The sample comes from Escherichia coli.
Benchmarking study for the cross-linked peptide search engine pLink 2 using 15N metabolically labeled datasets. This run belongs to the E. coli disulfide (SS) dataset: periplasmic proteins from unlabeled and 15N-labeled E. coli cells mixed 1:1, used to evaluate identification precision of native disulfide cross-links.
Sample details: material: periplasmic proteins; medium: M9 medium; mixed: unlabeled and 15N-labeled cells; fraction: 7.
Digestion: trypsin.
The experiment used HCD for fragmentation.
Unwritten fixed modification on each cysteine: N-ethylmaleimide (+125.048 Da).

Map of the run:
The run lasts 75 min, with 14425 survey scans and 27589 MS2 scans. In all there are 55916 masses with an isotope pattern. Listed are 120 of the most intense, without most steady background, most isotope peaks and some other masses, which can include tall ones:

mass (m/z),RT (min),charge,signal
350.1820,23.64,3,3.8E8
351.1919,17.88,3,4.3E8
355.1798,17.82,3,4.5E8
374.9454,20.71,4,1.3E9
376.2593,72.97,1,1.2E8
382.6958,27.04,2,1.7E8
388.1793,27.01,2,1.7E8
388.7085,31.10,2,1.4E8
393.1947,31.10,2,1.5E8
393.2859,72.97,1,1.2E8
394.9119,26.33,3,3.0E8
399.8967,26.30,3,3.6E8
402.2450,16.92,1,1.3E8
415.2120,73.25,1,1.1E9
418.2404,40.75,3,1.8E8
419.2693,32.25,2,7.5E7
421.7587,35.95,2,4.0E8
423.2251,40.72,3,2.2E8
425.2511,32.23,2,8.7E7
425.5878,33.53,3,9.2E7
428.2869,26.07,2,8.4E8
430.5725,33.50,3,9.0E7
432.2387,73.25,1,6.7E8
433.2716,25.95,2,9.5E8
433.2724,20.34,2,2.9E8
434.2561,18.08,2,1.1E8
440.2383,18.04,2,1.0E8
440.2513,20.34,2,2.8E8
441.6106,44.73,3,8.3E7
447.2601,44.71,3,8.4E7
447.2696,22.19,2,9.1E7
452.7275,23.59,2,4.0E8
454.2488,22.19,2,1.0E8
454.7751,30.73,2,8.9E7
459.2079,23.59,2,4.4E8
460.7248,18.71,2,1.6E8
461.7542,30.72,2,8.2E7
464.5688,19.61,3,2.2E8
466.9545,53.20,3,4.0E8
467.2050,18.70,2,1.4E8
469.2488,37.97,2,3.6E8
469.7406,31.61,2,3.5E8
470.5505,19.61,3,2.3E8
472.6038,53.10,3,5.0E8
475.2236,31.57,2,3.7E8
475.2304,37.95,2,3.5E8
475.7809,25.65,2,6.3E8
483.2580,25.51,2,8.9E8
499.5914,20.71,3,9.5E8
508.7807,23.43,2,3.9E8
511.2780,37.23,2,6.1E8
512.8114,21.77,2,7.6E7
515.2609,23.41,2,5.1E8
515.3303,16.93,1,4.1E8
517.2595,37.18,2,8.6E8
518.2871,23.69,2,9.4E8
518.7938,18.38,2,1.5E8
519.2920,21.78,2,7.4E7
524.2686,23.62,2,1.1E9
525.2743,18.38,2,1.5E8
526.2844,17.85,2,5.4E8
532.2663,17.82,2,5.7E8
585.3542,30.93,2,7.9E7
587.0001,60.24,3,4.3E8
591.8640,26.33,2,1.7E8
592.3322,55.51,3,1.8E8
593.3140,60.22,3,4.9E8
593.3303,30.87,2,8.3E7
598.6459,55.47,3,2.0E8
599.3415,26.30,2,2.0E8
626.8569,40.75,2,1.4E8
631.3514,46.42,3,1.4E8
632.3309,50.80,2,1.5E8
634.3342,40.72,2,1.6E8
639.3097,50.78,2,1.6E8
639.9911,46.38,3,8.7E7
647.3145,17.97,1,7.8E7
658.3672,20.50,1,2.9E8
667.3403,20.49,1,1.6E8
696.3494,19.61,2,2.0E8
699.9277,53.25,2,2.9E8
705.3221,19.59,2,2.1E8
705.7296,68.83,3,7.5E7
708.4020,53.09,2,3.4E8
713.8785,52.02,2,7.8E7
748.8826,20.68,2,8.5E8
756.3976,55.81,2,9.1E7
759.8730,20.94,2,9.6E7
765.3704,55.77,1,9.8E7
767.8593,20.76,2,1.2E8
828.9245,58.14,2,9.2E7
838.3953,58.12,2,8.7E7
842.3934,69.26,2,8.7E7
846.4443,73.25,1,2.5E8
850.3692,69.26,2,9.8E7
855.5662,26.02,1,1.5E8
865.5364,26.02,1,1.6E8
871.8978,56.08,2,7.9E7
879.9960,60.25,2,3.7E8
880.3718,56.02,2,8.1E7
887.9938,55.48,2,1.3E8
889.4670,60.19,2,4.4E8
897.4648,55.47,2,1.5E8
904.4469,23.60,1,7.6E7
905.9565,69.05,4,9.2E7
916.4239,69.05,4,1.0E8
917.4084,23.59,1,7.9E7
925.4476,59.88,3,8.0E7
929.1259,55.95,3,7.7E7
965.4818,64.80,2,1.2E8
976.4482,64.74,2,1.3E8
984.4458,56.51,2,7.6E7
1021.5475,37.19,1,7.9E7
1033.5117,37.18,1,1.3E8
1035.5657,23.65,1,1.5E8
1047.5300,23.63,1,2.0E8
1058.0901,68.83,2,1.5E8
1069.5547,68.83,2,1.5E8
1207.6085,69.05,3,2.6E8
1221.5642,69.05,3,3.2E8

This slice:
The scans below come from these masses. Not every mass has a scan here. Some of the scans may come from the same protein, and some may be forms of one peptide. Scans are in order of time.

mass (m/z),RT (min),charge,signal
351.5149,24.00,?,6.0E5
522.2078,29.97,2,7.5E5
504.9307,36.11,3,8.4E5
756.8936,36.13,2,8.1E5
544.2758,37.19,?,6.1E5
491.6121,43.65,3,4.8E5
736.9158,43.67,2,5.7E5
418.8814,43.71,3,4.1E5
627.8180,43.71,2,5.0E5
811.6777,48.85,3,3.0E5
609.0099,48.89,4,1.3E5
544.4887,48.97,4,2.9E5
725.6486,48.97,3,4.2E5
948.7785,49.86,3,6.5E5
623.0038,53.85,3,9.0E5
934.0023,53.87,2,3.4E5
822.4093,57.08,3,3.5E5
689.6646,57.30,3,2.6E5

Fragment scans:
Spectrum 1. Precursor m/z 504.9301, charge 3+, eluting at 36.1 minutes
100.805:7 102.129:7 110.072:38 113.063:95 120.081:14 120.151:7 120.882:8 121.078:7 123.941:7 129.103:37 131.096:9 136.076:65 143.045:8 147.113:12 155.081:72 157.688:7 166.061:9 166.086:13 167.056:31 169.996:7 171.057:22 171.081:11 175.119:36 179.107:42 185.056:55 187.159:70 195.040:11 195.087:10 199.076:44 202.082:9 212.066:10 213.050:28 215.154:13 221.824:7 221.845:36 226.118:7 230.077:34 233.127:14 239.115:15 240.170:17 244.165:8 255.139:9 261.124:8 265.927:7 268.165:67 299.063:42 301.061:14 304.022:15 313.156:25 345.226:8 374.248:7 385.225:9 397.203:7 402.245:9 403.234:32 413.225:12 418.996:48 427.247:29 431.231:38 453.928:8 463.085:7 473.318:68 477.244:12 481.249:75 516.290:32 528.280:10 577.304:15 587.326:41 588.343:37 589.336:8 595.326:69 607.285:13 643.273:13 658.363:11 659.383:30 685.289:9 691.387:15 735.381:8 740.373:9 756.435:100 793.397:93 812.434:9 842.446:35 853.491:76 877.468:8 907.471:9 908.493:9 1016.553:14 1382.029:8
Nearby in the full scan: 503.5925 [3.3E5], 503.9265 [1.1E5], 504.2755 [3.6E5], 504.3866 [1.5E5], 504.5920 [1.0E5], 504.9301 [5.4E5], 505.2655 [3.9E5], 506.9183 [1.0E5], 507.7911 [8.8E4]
Assigned peaks: 147.113 is y1 +K, 374.248 is y3 +RA, 473.318 is y4 +V, 588.343 is y5 +D, 659.383 is y6 +A, 756.435 is y7 +P, 853.491 is y8 +P, 427.247 is y8^2, 1016.553 is y9 +Y, 230.077 is b2 +DN, 129.103 is y1-H2O, 212.066 is b2-H2O, 213.050 is b2-NH3, 643.273 is b6-NH3, 202.082 is a2, 268.165 is PGI internal, 431.231 is PGIY internal, 528.280 is PGIYP internal, 136.076 is Imm-Y
Proposed peptide: DNPGIYPPADVRAK
Confidence: 99%
Protein: Putrescine-binding periplasmic protein (potF, Q8X6R4)

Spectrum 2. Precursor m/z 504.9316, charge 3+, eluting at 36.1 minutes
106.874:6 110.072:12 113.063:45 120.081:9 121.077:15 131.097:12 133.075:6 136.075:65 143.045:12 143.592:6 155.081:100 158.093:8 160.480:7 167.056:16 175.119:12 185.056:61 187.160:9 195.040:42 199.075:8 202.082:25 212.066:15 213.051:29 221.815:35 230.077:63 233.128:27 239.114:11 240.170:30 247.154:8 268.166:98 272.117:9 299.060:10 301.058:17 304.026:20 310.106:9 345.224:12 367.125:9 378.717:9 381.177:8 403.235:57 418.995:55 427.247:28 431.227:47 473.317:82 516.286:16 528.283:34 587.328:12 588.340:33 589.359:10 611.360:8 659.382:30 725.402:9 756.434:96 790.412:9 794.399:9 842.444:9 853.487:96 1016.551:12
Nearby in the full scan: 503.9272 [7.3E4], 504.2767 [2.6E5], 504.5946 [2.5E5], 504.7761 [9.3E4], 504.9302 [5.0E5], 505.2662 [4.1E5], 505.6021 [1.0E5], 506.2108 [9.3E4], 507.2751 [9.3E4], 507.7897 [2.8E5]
Same precursor as scan 1 and at about the same time. Recurring here: scan 1's b2, y4, y5, y6, y7, y8, y8^2 and y9.
Assigned peaks: 473.317 is y4, 588.340 is y5 +D, 659.382 is y6 +A, 756.434 is y7 +P, 378.717 is y7^2, 853.487 is y8 +P, 427.247 is y8^2, 1016.551 is y9 +Y, 230.077 is b2 +DN, 212.066 is b2-H2O, 213.051 is b2-NH3, 310.106 is b3-NH3, 367.125 is b4-NH3, 202.082 is a2, 268.166 is PGI internal, 381.177 is PPAD internal, 431.227 is PGIY internal, 528.283 is PGIYP internal, 136.075 is Imm-Y
Proposed peptide: DNPGIYPPADVRAK
Confidence: 99%
Protein: Putrescine-binding periplasmic protein (potF, Q8X6R4)

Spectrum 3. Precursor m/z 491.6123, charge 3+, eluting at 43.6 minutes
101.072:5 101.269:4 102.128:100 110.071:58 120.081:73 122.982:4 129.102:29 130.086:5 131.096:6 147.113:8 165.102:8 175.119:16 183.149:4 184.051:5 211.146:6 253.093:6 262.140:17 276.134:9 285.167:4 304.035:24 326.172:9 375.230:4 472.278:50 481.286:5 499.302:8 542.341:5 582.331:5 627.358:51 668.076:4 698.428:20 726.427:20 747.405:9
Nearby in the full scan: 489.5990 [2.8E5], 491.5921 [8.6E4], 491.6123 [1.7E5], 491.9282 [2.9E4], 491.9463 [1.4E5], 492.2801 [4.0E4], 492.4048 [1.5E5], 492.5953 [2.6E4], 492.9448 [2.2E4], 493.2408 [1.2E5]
Assigned peaks: 147.113 is y1 +K, 262.140 is y2 +D, 472.278 is y4 +PL, 747.405 is y6 +FQ, 285.167 is b2 +RQ, 499.302 is b4 +LT, 627.358 is b6 +AG, 726.427 is b7 +V, 129.102 is y1-H2O, 130.086 is y1-NH3, 582.331 is y5-H2O, 481.286 is b4-H2O, 698.428 is a7, 183.149 is PL-CO internal, 211.146 is PL internal, 276.134 is FQ internal, 326.172 is PLD internal, 101.072 is Imm-Q, 120.081 is Imm-F
Proposed peptide: RQLTAGVFQPLDK
Confidence: 99%
Protein: Putrescine-binding periplasmic protein (potF, Q8X6R4)

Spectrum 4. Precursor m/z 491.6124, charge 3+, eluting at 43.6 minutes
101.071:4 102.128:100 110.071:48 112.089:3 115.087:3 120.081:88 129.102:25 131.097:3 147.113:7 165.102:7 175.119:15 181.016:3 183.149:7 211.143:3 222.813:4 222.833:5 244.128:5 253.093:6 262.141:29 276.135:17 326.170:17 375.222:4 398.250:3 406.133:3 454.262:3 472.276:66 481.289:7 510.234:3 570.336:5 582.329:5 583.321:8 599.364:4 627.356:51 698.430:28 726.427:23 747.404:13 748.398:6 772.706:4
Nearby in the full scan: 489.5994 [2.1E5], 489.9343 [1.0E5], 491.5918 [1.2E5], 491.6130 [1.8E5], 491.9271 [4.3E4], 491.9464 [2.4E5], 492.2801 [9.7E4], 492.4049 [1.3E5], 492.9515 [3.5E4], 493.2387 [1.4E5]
Same precursor as scan 3 and at about the same time. Shared peaks include that scan's b6, b7, y1, y2, y4 and y6.
Assigned peaks: 147.113 is y1 +K, 262.141 is y2 +D, 375.222 is y3 +L, 472.276 is y4 +P, 747.404 is y6 +FQ, 398.250 is b3 +RQL, 570.336 is b5 +TA, 627.356 is b6 +G, 726.427 is b7 +V, 129.102 is y1-H2O, 244.128 is y2-H2O, 454.262 is y4-H2O, 582.329 is y5-H2O, 481.289 is b4-H2O, 599.364 is a6, 698.430 is a7, 183.149 is PL-CO internal, 211.143 is PL internal, 276.135 is FQ internal, 326.170 is PLD internal, 101.071 is Imm-Q, 112.089 is Imm-R-NH3, 120.081 is Imm-F
Proposed peptide: RQLTAGVFQPLDK
Confidence: 99%
Protein: Putrescine-binding periplasmic protein (potF, Q8X6R4)

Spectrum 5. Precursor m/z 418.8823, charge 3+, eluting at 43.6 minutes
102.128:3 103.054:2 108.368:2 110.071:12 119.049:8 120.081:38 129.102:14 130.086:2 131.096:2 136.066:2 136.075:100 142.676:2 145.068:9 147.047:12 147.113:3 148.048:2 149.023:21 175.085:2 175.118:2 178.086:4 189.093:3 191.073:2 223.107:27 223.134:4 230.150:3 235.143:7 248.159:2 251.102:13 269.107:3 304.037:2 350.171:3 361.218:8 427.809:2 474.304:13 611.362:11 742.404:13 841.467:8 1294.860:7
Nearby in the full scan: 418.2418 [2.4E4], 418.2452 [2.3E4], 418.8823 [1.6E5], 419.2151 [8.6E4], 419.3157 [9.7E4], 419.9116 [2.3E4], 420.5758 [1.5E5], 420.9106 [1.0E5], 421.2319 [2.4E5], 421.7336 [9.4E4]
Assigned peaks: 175.118 is y1 +R, 361.218 is y3 +VS, 474.304 is y4 +L, 611.362 is y5 +H, 742.404 is y6 +M, 841.467 is y7 +V, 251.102 is b2 +YS, 223.107 is a2, 269.107 is MH internal, 350.171 is SYV internal, 110.071 is Imm-H, 136.075 is Imm-Y
Proposed peptide: YSYVMHLVSR
Confidence: 99%
Protein: Anthranilate synthase component 1 (trpE, P00895)

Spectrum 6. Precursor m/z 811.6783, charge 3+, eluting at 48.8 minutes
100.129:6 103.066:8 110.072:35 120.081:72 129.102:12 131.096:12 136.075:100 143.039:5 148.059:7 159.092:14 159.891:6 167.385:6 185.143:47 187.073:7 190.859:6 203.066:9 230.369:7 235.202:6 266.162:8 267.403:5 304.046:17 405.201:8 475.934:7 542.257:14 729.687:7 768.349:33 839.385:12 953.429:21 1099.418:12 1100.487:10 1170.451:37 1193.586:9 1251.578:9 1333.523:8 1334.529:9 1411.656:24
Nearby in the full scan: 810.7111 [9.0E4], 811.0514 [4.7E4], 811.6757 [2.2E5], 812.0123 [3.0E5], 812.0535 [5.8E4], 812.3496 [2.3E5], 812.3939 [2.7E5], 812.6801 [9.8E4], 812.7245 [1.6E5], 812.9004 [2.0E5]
Assigned peaks: 148.059 is y1 +E, 405.201 is y3 +KE, 542.257 is y4 +H, 768.349 is y6 +PE, 839.385 is y7 +A, 953.429 is y8 +N, 1100.487 is y9 +F, 1099.418 is b10, 1170.451 is b11 +A, 1333.523 is b12 +Y, 187.073 is GE internal, 266.162 is HK internal, 110.072 is Imm-H, 120.081 is Imm-F, 136.075 is Imm-Y, 159.092 is Imm-W, 1334.529 is b12 13C
Proposed peptide: GSGEWHGSWDAYFNAPEHKEE
Confidence: 90%
Protein: Ferrienterobactin receptor (fepA, P05825)

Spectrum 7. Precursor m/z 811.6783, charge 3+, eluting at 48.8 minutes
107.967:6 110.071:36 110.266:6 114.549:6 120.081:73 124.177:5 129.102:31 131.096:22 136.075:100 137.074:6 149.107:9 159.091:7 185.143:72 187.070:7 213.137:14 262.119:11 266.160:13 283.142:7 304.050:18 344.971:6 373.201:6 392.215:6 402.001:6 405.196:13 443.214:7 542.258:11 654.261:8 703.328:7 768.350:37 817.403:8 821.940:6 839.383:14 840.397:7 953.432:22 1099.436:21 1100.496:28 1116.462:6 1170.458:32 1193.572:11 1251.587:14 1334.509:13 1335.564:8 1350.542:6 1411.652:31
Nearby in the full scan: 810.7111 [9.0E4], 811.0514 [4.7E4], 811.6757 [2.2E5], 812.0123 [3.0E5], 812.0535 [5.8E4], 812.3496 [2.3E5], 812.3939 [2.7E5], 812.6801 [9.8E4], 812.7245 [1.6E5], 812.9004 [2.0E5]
The same precursor as scan 6 and at about the same time. Shared peaks include scan 6's b11, y3, y4, y6, y7, y8 and y9.
Assigned peaks: 405.196 is y3 +KEE, 542.258 is y4 +H, 768.350 is y6 +PE, 839.383 is y7 +A, 953.432 is y8 +N, 1100.496 is y9 +F, 1116.462 is y18^2, 654.261 is b6, 1170.458 is b11, 187.070 is GE internal, 262.119 is FN internal, 266.160 is HK internal, 283.142 is NAP internal, 110.071 is Imm-H, 120.081 is Imm-F, 136.075 is Imm-Y, 159.091 is Imm-W
Proposed peptide: GSGEWHGSWDAYFNAPEHKEE
Confidence: 99%
Protein: Ferrienterobactin receptor (fepA, P05825)

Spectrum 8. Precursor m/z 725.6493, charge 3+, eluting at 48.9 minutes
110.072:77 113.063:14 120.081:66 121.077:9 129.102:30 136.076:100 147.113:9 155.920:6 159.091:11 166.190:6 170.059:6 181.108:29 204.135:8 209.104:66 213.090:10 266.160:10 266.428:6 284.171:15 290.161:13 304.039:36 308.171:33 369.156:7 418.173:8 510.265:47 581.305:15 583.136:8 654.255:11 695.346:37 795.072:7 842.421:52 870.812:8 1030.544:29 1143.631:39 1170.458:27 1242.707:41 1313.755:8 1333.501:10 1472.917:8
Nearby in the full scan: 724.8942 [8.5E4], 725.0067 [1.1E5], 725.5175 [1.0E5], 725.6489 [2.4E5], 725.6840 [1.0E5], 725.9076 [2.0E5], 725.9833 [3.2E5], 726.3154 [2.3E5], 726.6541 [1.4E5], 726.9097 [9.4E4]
Against scan 6, the neutral mass is about 258.09 Da lighter. Recurring here: scan 6's b11. Moved by the same mass: scan 6's y3 to 147.113 (y1 here), y4 to 284.171 (y2 here), y6 to 510.265 (y4 here), y7 to 581.305 (y5 here), y8 to 695.346 (y6 here).
Assigned peaks: 147.113 is y1 +K, 284.171 is y2 +H, 510.265 is y4 +PE, 581.305 is y5 +A, 695.346 is y6 +N, 842.421 is y7 +F, 654.255 is b6, 1170.458 is b11, 129.102 is y1-H2O, 266.160 is y2-H2O, 110.072 is Imm-H, 120.081 is Imm-F, 136.076 is Imm-Y, 159.091 is Imm-W
Proposed peptide: GSGEWHGSWDAYFNAPEHK
Confidence: 90%
Protein: Ferrienterobactin receptor (fepA, P05825)

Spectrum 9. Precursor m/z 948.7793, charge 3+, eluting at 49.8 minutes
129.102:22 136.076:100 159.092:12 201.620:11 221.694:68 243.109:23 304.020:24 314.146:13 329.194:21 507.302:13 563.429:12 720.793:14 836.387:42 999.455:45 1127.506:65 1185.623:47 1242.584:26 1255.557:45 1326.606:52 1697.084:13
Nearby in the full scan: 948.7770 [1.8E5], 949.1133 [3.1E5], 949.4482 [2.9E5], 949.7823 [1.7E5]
Assigned peaks: 329.194 is y3 +PGR, 836.387 is y7, 999.455 is y8 +Y, 1127.506 is y10 +GA, 1255.557 is y12 +GA, 1326.606 is y13 +A, 243.109 is b3 +AGN, 314.146 is b4 +A, 1242.584 is b14, 136.076 is Imm-Y
Proposed peptide: AGNAQTTGDLAGANYIAGAGAYTYNEPGR
Confidence: 90%
Protein: Ferrienterobactin receptor (fepA, P05825)

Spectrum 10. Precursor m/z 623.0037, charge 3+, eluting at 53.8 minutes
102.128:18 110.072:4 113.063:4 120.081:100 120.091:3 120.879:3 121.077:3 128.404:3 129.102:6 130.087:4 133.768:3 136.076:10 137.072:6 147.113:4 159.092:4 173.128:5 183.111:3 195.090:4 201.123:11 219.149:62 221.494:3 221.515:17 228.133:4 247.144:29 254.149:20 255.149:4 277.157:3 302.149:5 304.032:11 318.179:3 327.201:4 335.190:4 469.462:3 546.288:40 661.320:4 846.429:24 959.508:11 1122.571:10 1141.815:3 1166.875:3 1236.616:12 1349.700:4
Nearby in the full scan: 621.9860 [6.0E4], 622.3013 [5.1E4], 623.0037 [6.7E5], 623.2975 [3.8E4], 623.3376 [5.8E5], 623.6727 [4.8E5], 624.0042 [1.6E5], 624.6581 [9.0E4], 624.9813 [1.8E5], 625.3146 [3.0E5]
Assigned peaks: 147.113 is y1 +K, 335.190 is y3 +ST, 546.288 is y5 +PN, 661.320 is y6 +D, 846.429 is y8 +GK, 959.508 is y9 +L, 1122.571 is y10 +Y, 1236.616 is y11 +N, 1349.700 is y12 +L, 247.144 is b2 +VF, 318.179 is b3 +A, 129.102 is y1-H2O, 130.087 is y1-NH3, 159.092 is y3-H2O^2, 219.149 is a2, 173.128 is TV-CO internal, 183.111 is TV-H2O internal, 201.123 is TV internal, 228.133 is LN internal, 327.201 is VLN internal, 120.081 is Imm-F, 136.076 is Imm-Y
Proposed peptide: VFATVLNYLGKDPNSTK
Confidence: 99%
Protein: Putrescine-binding periplasmic protein (potF, Q8X6R4)

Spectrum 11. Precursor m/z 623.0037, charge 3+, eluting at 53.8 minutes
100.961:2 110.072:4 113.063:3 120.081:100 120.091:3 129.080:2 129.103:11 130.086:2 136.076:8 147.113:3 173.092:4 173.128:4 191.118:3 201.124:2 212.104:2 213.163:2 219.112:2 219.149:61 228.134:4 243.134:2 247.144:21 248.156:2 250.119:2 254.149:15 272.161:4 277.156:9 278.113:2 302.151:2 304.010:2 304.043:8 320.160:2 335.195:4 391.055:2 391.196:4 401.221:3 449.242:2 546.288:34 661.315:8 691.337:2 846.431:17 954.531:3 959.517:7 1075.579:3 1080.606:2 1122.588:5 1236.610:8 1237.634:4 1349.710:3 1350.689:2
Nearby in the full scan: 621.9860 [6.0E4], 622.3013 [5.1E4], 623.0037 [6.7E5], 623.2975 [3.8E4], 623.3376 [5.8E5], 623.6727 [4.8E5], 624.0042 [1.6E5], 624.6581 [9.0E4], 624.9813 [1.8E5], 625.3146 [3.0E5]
Same precursor as scan 10 and at about the same time. Shared peaks include scan 10's y3, y5, y6, y8, y9, y10, y11 and y12.
Assigned peaks: 147.113 is y1 +K, 248.156 is y2 +T, 335.195 is y3 +S, 449.242 is y4 +N, 546.288 is y5 +P, 661.315 is y6 +D, 846.431 is y8 +GK, 959.517 is y9 +L, 1122.588 is y10 +Y, 1236.610 is y11 +N, 1349.710 is y12 +L, 247.144 is b2 +VF, 129.103 is y1-H2O, 130.086 is y1-NH3, 401.221 is b4-H2O, 219.149 is a2, 173.092 is AT internal, 173.128 is TV-CO internal, 191.118 is FA-CO internal, 201.124 is TV internal, 212.104 is PN internal, 219.112 is FA internal, 228.134 is LN internal, 250.119 is NY-CO internal, 254.149 is ATV-H2O internal, 272.161 is ATV internal, 277.156 is YL internal, 278.113 is NY internal, 302.151 is FAT-H2O internal, 320.160 is FAT internal, 391.196 is LNY internal, 120.081 is Imm-F, 136.076 is Imm-Y
Proposed peptide: VFATVLNYLGKDPNSTK
Confidence: 99%
Protein: Putrescine-binding periplasmic protein (potF, Q8X6R4)

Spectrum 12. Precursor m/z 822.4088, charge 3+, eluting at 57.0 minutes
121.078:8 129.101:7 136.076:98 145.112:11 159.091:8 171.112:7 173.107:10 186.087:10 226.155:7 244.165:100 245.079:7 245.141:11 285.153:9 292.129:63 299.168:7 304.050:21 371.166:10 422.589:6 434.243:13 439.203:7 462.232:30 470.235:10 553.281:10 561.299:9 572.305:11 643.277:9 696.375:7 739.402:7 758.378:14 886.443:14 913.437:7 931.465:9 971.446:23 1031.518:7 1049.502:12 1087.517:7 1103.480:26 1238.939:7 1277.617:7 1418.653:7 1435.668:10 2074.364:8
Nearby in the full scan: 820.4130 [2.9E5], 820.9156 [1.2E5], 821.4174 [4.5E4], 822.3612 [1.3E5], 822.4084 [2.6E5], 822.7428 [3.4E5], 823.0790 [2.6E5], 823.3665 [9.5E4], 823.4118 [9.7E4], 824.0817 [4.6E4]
Assigned peaks: 244.165 is y2 +PK, 572.305 is y5 +DNV, 758.378 is y6 +W, 886.443 is y7 +Q, 1049.502 is y8 +Y, 1277.617 is y10 +DL, 1435.668 is y12 +GT, 292.129 is b3 +AGY, 462.232 is b5 +VA, 561.299 is b6 +V, 931.465 is b10, 129.101 is y1-H2O, 226.155 is y2-H2O, 1418.653 is y12-NH3, 913.437 is b10-H2O, 171.112 is VA internal, 186.087 is GQ internal, 285.153 is VGQ internal, 371.166 is GQNA internal, 136.076 is Imm-Y, 159.091 is Imm-W
Proposed peptide: AGYVAVGQNAVGTDLYQWDNVPK
Confidence: 99%
Protein: Ferrienterobactin receptor (fepA, P05825)

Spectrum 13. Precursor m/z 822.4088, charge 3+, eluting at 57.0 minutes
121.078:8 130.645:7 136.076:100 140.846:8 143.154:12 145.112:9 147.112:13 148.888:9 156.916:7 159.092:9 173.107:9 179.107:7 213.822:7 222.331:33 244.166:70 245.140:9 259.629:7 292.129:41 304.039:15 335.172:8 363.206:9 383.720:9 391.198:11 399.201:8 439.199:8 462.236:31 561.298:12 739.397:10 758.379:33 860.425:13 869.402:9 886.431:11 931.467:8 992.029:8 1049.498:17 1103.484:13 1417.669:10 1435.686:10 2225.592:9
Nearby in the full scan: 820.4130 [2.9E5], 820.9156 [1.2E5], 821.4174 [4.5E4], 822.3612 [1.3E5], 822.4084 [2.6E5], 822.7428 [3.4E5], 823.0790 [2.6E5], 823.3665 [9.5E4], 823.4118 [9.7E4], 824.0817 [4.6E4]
Same precursor as scan 12 and at about the same time. Shared peaks include scan 12's b5, b6, b10, y2, y6, y7, y8 and y12.
Assigned peaks: 147.112 is y1 +K, 244.166 is y2 +P, 758.379 is y6, 886.431 is y7 +Q, 1049.498 is y8 +Y, 1435.686 is y12, 292.129 is b3 +AGY, 391.198 is b4 +V, 462.236 is b5 +A, 561.298 is b6 +V, 860.425 is b9 +GQN, 931.467 is b10 +A, 869.402 is y7-NH3, 1417.669 is y12-H2O, 399.201 is VGQN internal, 136.076 is Imm-Y, 159.092 is Imm-W
Proposed peptide: AGYVAVGQNAVGTDLYQWDNVPK
Confidence: 99%
Protein: Ferrienterobactin receptor (fepA, P05825)

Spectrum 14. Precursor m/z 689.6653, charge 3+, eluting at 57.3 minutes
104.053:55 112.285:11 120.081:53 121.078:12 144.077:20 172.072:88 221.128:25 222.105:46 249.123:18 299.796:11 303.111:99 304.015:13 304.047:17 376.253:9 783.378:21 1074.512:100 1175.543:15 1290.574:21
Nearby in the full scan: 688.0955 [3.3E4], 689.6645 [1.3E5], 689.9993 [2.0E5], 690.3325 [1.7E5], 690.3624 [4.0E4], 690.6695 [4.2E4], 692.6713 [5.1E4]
Assigned peaks: 783.378 is y7, 1074.512 is y10 +PGH, 1175.543 is y11 +T, 1290.574 is y12 +D, 172.072 is b2 +NG, 303.111 is b3 +M, 144.077 is a2, 221.128 is TF-CO internal, 249.123 is TF internal, 104.053 is Imm-M, 120.081 is Imm-F
Proposed peptide: NGMITFLDTPGHAAFTSMR
Confidence: 90%
Protein: Translation initiation factor IF-2 (infB, P0A706)

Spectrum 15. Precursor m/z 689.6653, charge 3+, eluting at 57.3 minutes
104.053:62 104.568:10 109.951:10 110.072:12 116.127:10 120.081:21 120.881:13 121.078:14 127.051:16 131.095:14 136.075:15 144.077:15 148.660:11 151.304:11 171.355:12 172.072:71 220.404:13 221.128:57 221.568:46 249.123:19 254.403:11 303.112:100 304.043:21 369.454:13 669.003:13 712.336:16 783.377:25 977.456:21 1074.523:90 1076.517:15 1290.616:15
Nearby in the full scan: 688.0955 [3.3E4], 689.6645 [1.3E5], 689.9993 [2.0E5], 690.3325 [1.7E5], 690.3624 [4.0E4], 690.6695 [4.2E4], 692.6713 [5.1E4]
The same precursor as scan 14 and at about the same time. The peaks in common include that scan's b2, b3, y7 and y10.
Assigned peaks: 712.336 is y6, 783.377 is y7 +A, 977.456 is y9 +GH, 1074.523 is y10 +P, 172.072 is b2 +NG, 303.112 is b3 +M, 144.077 is a2, 221.128 is TF-CO internal, 249.123 is TF internal, 104.053 is Imm-M, 110.072 is Imm-H, 120.081 is Imm-F
Proposed peptide: NGMITFLDTPGHAAFTSMR
Confidence: 90%
Protein: Translation initiation factor IF-2 (infB, P0A706)

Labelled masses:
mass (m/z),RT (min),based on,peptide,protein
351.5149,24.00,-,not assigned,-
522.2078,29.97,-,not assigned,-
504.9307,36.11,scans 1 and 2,DNPGIYPPADVRAK,potF
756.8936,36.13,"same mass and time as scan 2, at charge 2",DNPGIYPPADVRAK,potF
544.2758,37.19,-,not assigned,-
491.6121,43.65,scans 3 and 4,RQLTAGVFQPLDK,potF
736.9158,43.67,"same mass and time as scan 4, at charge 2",RQLTAGVFQPLDK,potF
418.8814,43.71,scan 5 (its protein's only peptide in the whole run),YSYVMHLVSR,trpE (rests on one peptide)
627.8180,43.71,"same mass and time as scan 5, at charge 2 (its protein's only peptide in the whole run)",YSYVMHLVSR,trpE (rests on one peptide)
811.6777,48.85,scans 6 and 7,GSGEWHGSWDAYFNAPEHKEE,fepA
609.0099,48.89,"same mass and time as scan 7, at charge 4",GSGEWHGSWDAYFNAPEHKEE,fepA
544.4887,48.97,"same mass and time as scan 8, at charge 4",GSGEWHGSWDAYFNAPEHK,fepA
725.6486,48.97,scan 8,GSGEWHGSWDAYFNAPEHK,fepA
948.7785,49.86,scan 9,AGNAQTTGDLAGANYIAGAGAYTYNEPGR,fepA
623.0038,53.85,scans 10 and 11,VFATVLNYLGKDPNSTK,potF
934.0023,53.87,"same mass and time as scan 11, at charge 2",VFATVLNYLGKDPNSTK,potF
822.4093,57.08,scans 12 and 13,AGYVAVGQNAVGTDLYQWDNVPK,fepA
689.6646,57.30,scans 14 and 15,NGMITFLDTPGHAAFTSMR,infB

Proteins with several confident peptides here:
- Scans 1, 2, 3, 4, 10 and 11: 3 peptides of Putrescine-binding periplasmic protein (potF, Q8X6R4). These scans cover residues 91-103, 186-202 and 331-344 of its 370 residues.
- Scans 6, 7, 8, 9, 12 and 13: 4 peptides of Ferrienterobactin receptor (fepA, P05825). These scans cover residues 171-191, 560-582 and 708-736 of its 746 residues.